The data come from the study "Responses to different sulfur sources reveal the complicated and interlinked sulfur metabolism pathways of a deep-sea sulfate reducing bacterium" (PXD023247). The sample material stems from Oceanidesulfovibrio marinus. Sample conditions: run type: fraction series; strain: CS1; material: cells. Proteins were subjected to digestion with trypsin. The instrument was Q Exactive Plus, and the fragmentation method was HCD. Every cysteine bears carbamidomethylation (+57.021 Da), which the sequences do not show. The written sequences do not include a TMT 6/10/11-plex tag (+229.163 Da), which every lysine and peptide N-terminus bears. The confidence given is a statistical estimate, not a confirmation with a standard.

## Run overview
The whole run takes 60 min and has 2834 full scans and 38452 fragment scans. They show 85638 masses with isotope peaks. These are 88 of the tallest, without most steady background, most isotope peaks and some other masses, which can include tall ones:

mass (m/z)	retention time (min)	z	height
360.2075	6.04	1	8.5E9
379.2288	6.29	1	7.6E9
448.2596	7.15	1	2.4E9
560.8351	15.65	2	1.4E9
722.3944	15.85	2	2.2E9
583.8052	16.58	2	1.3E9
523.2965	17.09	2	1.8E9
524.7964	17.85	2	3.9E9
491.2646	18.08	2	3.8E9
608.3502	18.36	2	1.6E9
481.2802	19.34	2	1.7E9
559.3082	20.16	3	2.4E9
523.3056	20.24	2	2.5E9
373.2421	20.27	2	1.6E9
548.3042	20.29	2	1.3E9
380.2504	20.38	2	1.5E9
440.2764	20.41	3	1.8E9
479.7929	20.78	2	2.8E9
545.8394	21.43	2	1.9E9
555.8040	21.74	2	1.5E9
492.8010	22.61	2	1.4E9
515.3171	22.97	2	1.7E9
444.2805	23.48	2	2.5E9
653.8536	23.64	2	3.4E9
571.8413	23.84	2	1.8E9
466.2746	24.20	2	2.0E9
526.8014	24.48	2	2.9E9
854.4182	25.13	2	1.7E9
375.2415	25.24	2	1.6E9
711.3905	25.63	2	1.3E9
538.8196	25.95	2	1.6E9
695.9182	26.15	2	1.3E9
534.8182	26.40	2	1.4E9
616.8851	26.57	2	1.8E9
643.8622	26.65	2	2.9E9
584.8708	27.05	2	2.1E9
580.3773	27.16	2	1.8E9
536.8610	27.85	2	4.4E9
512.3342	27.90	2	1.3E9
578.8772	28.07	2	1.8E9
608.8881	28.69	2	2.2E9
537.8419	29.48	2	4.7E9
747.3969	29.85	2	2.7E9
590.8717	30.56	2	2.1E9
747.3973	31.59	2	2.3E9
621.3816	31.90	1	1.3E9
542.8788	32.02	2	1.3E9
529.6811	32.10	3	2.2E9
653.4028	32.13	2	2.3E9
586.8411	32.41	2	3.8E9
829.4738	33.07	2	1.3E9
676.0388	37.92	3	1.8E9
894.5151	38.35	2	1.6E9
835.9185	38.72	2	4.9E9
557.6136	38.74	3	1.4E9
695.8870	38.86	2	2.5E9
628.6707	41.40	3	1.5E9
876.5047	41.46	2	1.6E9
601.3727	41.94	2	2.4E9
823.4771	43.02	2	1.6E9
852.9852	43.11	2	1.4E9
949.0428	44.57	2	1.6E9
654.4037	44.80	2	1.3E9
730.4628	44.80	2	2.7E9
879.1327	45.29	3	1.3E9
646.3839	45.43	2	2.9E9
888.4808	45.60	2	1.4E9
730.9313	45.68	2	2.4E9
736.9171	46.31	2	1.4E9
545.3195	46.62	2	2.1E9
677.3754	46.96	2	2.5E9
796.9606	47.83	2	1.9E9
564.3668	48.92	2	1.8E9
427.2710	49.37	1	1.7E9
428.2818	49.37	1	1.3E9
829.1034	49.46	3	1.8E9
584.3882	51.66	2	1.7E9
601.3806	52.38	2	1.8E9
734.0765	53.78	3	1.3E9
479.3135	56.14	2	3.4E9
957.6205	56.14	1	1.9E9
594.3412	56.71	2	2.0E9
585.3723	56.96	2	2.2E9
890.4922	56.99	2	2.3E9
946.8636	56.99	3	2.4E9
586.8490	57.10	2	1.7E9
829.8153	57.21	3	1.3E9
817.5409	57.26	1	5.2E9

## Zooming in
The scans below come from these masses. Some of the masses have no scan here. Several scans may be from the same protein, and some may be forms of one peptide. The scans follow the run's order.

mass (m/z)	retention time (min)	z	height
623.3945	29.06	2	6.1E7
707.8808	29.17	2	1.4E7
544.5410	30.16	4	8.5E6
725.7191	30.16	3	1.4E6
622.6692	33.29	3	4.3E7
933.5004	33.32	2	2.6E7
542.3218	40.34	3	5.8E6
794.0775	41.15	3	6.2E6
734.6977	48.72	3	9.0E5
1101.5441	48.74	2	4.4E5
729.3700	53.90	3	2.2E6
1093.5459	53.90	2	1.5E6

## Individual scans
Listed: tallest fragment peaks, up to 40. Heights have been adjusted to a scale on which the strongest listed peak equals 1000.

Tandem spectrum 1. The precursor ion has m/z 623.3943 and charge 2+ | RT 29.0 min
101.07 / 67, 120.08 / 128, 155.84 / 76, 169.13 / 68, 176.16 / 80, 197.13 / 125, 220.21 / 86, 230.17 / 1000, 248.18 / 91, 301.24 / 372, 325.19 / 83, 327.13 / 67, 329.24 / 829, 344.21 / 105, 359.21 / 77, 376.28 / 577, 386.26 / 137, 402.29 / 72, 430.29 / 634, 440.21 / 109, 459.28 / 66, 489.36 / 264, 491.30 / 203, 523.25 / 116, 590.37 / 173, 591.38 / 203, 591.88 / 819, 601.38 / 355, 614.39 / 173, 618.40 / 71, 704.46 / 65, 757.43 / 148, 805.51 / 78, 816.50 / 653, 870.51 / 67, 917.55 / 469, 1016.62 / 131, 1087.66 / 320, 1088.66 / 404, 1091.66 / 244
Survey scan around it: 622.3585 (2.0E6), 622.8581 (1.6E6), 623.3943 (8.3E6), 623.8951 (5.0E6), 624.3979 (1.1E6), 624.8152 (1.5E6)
Peak labels: {"230.17": "intact tag", "301.24": "a1", "329.24": "b1", "376.28": "y1", "402.29": "a2", "430.29": "b2", "459.28": "y6(2+)", "489.36": "y2", "614.39": "precursor-H2O(2+)", "618.40": "y3", "757.43": "b5", "816.50": "y5", "870.51": "b6", "917.55": "y6"}
Likeliest peptide: VTPTELK
P(correct): 0.99
Lower-ranked matches: -
Source protein: Restriction endonuclease subunit R (E8L03_10900, A0ABX6NGR6)

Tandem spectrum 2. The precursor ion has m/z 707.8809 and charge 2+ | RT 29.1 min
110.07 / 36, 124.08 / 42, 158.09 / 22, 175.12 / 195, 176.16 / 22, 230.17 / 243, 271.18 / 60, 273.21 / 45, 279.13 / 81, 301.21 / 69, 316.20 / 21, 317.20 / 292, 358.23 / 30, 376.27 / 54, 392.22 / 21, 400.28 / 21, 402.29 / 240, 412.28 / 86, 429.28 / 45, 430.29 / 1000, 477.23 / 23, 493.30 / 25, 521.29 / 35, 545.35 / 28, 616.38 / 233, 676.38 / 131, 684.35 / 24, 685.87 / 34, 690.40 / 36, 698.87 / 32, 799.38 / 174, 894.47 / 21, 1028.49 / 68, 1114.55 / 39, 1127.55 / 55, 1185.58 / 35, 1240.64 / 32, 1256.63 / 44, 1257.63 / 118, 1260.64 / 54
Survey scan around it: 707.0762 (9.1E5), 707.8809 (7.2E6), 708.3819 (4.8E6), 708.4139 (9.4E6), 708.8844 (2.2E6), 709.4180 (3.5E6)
Peak labels: {"158.09": "y1-NH3", "175.12": "y1", "230.17": "intact tag", "271.18": "y2-NH3", "273.21": "a1", "301.21": "b1", "358.23": "b2", "493.30": "a3", "521.29": "b3", "616.38": "y6", "684.35": "b4", "698.87": "precursor-H2O(2+)", "799.38": "b5", "894.47": "y8", "1028.49": "b8", "1114.55": "y10", "1127.55": "b9", "1240.64": "b10"}
Likeliest peptide: AGYYDTAGVLR
P(correct): 0.99
Lower-ranked matches: -
Source protein: Glucose-6-phosphate 1-dehydrogenase (zwf, A0A6P1ZBF2)

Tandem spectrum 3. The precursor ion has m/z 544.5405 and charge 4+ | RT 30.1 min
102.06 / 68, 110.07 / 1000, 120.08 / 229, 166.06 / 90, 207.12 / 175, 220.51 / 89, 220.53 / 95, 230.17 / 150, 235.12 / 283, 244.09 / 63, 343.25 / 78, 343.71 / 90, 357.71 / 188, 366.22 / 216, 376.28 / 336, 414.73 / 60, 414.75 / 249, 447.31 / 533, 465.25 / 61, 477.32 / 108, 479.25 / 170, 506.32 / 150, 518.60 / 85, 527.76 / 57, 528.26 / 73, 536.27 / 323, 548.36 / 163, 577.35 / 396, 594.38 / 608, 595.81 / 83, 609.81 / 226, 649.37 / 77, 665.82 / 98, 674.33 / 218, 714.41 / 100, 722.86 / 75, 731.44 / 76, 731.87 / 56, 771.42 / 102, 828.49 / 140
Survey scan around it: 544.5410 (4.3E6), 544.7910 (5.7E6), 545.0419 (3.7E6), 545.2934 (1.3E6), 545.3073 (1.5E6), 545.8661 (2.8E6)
Peak labels: {"102.06": "imm. E", "110.07": "imm. H", "120.08": "imm. F", "207.12": "internal PH-CO", "230.17": "intact tag", "235.12": "internal PH", "244.09": "internal NE", "343.25": "b1", "357.71": "b4(2+)", "366.22": "y4(2+)", "376.28": "y1", "414.75": "y5(2+)", "447.31": "y2", "479.25": "b6(2+)", "506.32": "b2", "527.76": "b7-NH3(2+)", "528.26": "b7-NH3(2+) 13C", "536.27": "b7(2+)", "577.35": "b3", "594.38": "y3", "609.81": "b8(2+)", "665.82": "b9-NH3(2+)", "674.33": "b9(2+)", "714.41": "b4", "722.86": "b10(2+)", "731.44": "y4", "828.49": "y5"}
Likeliest peptide: IYAHNENFEPHFAK
P(correct): 0.99
Lower-ranked matches: -
Source protein: Restriction endonuclease subunit R (E8L03_10900, A0ABX6NGR6)

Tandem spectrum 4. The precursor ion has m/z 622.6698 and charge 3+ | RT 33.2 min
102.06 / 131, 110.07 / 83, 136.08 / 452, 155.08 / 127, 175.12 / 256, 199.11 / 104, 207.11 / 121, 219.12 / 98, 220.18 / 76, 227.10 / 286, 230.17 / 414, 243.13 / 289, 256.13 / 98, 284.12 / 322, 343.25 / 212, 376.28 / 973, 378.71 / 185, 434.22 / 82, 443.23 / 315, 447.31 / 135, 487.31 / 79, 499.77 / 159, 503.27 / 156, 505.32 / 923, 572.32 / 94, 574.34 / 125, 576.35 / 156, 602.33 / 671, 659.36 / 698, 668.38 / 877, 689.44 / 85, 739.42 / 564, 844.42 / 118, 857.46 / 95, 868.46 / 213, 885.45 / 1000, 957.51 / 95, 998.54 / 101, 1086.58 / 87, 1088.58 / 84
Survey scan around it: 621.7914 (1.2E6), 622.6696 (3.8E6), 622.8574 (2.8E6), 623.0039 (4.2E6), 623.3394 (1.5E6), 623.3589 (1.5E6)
Peak labels: {"102.06": "imm. E", "136.08": "imm. Y", "155.08": "internal GP", "199.11": "internal PE-CO", "227.10": "internal PE", "230.17": "intact tag", "243.13": "internal EL", "284.12": "internal GPE", "376.28": "y1", "487.31": "y2-H2O", "503.27": "b3", "505.32": "y2", "574.34": "a4", "602.33": "b4", "659.36": "b5", "668.38": "y3", "739.42": "y4", "857.46": "a7", "868.46": "y5", "885.45": "b7", "998.54": "b8"}
Likeliest peptide: ESGVGPELEAYEK
P(correct): 0.99
Lower-ranked matches: -
Source protein: Glucose-6-phosphate 1-dehydrogenase (zwf, A0A6P1ZBF2)

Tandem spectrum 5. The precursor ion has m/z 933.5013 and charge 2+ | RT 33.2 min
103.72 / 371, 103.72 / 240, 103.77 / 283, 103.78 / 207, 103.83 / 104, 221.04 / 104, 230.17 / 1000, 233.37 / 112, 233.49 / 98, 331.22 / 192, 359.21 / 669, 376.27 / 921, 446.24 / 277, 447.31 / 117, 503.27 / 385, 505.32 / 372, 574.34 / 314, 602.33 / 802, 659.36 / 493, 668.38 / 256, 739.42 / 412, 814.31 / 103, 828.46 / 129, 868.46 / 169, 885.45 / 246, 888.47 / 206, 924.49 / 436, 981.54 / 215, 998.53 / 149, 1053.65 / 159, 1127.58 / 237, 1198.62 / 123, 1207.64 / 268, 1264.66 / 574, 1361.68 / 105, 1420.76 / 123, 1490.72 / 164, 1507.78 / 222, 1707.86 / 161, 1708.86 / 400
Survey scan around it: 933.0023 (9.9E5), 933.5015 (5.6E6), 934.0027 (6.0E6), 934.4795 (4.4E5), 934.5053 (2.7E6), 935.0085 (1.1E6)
Same neutral mass as scan 4, at another charge and at about the same time. The peaks in common include scan 4's b5, b7, b8, y1, y2, y3, y4 and y5.
Peak labels: {"230.17": "intact tag", "331.22": "a1", "359.21": "b1", "376.27": "y1", "446.24": "b2", "503.27": "b3", "505.32": "y2", "574.34": "a4", "602.33": "b4", "659.36": "b5", "668.38": "y3", "739.42": "y4", "868.46": "y5", "885.45": "b7", "924.49": "precursor-H2O(2+)", "981.54": "y6", "998.53": "b8", "1127.58": "b9", "1198.62": "b10", "1207.64": "y8", "1264.66": "y9", "1361.68": "b11", "1420.76": "y11", "1490.72": "b12", "1507.78": "y12"}
Likeliest peptide: ESGVGPELEAYEK
P(correct): 0.99
Lower-ranked matches: -
Source protein: Glucose-6-phosphate 1-dehydrogenase (zwf, A0A6P1ZBF2)

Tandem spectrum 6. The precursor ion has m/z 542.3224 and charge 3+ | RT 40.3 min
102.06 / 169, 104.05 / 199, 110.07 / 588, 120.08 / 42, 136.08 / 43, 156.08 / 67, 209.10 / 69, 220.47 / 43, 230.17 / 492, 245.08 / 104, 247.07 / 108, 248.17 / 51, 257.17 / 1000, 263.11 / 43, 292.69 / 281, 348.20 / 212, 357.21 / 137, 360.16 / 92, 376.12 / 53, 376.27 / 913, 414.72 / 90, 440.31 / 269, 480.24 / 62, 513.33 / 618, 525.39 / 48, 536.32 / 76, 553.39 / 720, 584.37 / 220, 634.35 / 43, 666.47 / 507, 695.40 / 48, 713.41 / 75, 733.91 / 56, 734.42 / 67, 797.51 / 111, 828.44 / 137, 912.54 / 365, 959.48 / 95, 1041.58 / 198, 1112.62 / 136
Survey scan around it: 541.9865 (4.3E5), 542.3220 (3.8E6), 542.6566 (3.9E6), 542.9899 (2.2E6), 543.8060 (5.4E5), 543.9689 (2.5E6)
Peak labels: {"102.06": "imm. E", "104.05": "imm. M", "110.07": "imm. H", "209.10": "internal AH", "230.17": "intact tag", "245.08": "internal DE", "247.07": "internal MD", "257.17": "y2(2+)", "292.69": "y3(2+)", "348.20": "y4-H2O(2+)", "357.21": "y4(2+)", "360.16": "internal IMD", "376.12": "internal MDE", "376.27": "y1", "414.72": "y5(2+)", "440.31": "b2", "480.24": "y6(2+)", "513.33": "y2", "525.39": "a3", "536.32": "precursor-H2O(3+)", "553.39": "b3", "584.37": "y3", "666.47": "b4", "695.40": "y4-H2O", "713.41": "y4", "797.51": "b5", "828.44": "y5", "912.54": "b6", "959.48": "y6", "1041.58": "b7", "1112.62": "b8"}
Likeliest peptide: PLIIMDEAHK
P(correct): 0.99
Lower-ranked matches: -
Source protein: Restriction endonuclease subunit R (E8L03_10900, A0ABX6NGR6)

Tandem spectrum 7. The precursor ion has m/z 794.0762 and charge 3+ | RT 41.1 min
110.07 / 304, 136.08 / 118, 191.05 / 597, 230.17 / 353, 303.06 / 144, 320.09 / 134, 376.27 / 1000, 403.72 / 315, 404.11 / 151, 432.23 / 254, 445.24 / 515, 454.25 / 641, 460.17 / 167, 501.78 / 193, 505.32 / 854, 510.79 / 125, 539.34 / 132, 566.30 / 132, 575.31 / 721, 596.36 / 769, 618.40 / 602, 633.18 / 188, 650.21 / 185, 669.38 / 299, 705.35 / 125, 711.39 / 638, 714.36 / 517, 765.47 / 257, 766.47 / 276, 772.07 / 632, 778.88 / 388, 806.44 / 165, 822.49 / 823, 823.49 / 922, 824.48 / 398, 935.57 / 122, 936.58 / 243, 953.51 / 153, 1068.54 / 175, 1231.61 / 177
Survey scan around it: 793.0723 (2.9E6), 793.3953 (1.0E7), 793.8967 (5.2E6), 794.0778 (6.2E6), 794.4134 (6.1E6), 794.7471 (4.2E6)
Peak labels: {"110.07": "imm. H", "136.08": "imm. Y", "230.17": "intact tag", "376.27": "y1", "403.72": "b4(2+)", "445.24": "b5-H2O(2+)", "454.25": "b5(2+)", "501.78": "b6-H2O(2+)", "510.79": "b6(2+)", "539.34": "y2", "566.30": "b7-H2O(2+)", "575.31": "b7(2+)", "596.36": "y3", "669.38": "b3", "705.35": "b9-H2O(2+)", "711.39": "y4", "714.36": "b9(2+)", "778.88": "b10(2+)", "806.44": "b4", "953.51": "y6", "1068.54": "y7", "1231.61": "y8"}
Likeliest peptide: LYYHTLEYDELDGYK
P(correct): 0.99
Lower-ranked matches: -
Source protein: Glucose-6-phosphate 1-dehydrogenase (zwf, A0A6P1ZBF2)

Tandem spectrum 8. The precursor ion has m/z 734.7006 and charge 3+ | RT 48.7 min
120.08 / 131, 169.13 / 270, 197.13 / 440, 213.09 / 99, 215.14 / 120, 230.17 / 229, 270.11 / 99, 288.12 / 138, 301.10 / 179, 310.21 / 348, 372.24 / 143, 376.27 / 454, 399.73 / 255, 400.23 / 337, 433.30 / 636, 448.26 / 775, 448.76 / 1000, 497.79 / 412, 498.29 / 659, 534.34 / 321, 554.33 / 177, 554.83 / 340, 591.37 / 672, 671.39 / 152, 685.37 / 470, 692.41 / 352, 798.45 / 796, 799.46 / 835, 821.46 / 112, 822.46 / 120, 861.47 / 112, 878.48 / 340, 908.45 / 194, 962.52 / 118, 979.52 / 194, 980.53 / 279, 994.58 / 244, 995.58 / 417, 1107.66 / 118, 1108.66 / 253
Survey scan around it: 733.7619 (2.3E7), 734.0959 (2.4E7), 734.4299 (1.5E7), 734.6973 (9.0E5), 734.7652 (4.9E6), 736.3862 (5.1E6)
Peak labels: {"120.08": "imm. F", "230.17": "intact tag", "861.47": "y8-NH3", "878.48": "y8", "908.45": "b6"}
Likeliest peptide: LYASEDM[Oxidation]PDGFVIMGVGR
P(correct): 0.45
Lower-ranked matches: LYASEDMPDGFVIM[Oxidation]GVGR (0.15); anything else (0.40)
Same sequence; the site is what is uncertain.
Source protein: Glucose-6-phosphate 1-dehydrogenase (zwf, A0A6P1ZBF2), if the peptide is right

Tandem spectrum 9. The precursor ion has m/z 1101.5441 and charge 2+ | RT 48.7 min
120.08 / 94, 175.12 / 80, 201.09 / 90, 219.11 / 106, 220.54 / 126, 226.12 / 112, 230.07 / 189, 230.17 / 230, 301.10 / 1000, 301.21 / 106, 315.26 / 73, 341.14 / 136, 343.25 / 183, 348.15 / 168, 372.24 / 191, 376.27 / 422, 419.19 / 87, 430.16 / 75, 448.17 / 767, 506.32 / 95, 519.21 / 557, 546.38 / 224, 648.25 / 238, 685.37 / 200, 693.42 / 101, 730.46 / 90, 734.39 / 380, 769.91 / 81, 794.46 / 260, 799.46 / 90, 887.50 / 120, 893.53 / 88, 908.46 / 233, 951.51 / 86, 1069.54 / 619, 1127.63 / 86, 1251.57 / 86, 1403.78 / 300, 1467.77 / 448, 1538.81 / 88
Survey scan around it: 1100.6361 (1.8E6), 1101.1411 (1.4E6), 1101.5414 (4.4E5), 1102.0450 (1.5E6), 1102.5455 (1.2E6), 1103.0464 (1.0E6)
Peak labels: {"120.08": "imm. F", "175.12": "y1", "230.17": "intact tag", "315.26": "a1", "343.25": "b1", "506.32": "b2", "887.50": "y9-CH4SO", "908.46": "b6", "951.51": "y9", "1069.54": "precursor-CH4SO(2+)", "1251.57": "b9"}
Likeliest peptide: LYASEDMPDGFVIM[Oxidation]GVGR
P(correct): 0.90
Lower-ranked matches: -
Source protein: Glucose-6-phosphate 1-dehydrogenase (zwf, A0A6P1ZBF2)

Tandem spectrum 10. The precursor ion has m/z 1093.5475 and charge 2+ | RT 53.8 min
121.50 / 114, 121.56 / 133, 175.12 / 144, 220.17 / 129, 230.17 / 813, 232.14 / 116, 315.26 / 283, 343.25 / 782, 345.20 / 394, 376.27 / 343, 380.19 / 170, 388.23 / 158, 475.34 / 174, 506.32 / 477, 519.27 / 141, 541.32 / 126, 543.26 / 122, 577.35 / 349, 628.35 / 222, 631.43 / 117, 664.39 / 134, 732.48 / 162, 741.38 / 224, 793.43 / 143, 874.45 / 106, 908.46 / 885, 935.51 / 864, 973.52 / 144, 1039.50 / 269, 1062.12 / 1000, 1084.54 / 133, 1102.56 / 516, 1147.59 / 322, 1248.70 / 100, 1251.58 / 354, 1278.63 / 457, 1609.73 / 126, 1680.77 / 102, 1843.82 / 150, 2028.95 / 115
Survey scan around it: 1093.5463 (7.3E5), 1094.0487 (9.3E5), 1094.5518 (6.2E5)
Against scan 9, this peptide measures about 15.99 Da lighter. The peaks in common include that scan's b1, b2, b6, b9 and y1. Moved by the same mass: that scan's y9 to 935.51.
Peak labels: {"175.12": "y1", "230.17": "intact tag", "232.14": "y2", "315.26": "a1", "343.25": "b1", "388.23": "y4", "506.32": "b2", "519.27": "y5", "577.35": "b3", "664.39": "b4", "793.43": "b5", "908.46": "b6", "935.51": "y9", "1039.50": "b7", "1084.54": "precursor-H2O(2+)", "1147.59": "y11", "1251.58": "b9", "1278.63": "y12", "1609.73": "y15", "1680.77": "y16", "1843.82": "y17"}
Likeliest peptide: LYASEDMPDGFVIMGVGR
P(correct): 0.99
Lower-ranked matches: -
Source protein: Glucose-6-phosphate 1-dehydrogenase (zwf, A0A6P1ZBF2)

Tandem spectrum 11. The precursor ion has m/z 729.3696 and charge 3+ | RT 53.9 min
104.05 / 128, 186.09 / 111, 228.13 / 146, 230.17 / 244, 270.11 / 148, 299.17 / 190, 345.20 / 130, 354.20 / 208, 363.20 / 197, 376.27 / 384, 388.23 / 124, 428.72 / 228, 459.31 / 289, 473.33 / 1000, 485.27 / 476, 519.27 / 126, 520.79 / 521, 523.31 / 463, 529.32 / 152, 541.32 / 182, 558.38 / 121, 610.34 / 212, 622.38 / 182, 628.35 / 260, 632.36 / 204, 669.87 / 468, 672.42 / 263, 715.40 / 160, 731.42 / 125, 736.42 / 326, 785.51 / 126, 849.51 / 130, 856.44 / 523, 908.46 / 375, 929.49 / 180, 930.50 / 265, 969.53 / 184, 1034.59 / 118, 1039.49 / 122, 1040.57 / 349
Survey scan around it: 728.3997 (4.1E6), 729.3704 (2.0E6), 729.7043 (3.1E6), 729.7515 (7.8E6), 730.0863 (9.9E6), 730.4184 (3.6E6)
Same neutral mass as scan 10, at another charge and at about the same time. Shared peaks include that scan's b6, b7, y4 and y5.
Peak labels: {"104.05": "imm. M", "230.17": "intact tag", "388.23": "y4", "519.27": "y5", "632.36": "y6", "731.42": "y7", "908.46": "b6", "1039.49": "b7"}
Likeliest peptide: LYASEDMPDGFVIMGVGR
P(correct): 0.90
Lower-ranked matches: -
Source protein: Glucose-6-phosphate 1-dehydrogenase (zwf, A0A6P1ZBF2)
Likely co-fragmented peptide: DPVSPMLAINALNVM[Oxidation]K [z=3] - y1 376.27, y2 523.31, b3 541.32, y3 622.38, b4 628.35, y4 736.42, y5 849.51, b6 856.44, b7 969.53, y7 1034.59

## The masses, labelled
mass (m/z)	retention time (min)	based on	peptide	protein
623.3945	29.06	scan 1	VTPTELK	Restriction endonuclease subunit R (A0ABX6NGR6)
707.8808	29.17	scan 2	AGYYDTAGVLR	zwf
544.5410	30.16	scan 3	IYAHNENFEPHFAK	Restriction endonuclease subunit R (A0ABX6NGR6)
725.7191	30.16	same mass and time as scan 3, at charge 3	IYAHNENFEPHFAK	Restriction endonuclease subunit R (A0ABX6NGR6)
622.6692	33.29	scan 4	ESGVGPELEAYEK	zwf
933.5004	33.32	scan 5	ESGVGPELEAYEK	zwf
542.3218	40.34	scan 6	PLIIMDEAHK	Restriction endonuclease subunit R (A0ABX6NGR6)
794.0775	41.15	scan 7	LYYHTLEYDELDGYK	zwf
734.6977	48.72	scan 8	LYASEDM[Oxidation]PDGFVIMGVGR (only a guess)	zwf, if the peptide is right
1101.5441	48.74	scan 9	LYASEDMPDGFVIM[Oxidation]GVGR	zwf
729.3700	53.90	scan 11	LYASEDMPDGFVIMGVGR	zwf
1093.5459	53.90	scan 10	LYASEDMPDGFVIMGVGR	zwf

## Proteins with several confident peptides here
- Scans 1, 3 and 6: 3 peptides of Restriction endonuclease subunit R (E8L03_10900, A0ABX6NGR6). These scans cover residues 169-182, 211-220 and 254-260 of its 878 residues.
- Scans 2, 4, 5, 7, 9, 10 and 11: 4 peptides of Glucose-6-phosphate 1-dehydrogenase (zwf, A0A6P1ZBF2). These scans cover residues 53-70, 105-119, 257-267 and 443-455 of its 527 residues. Scan 8 may belong here too.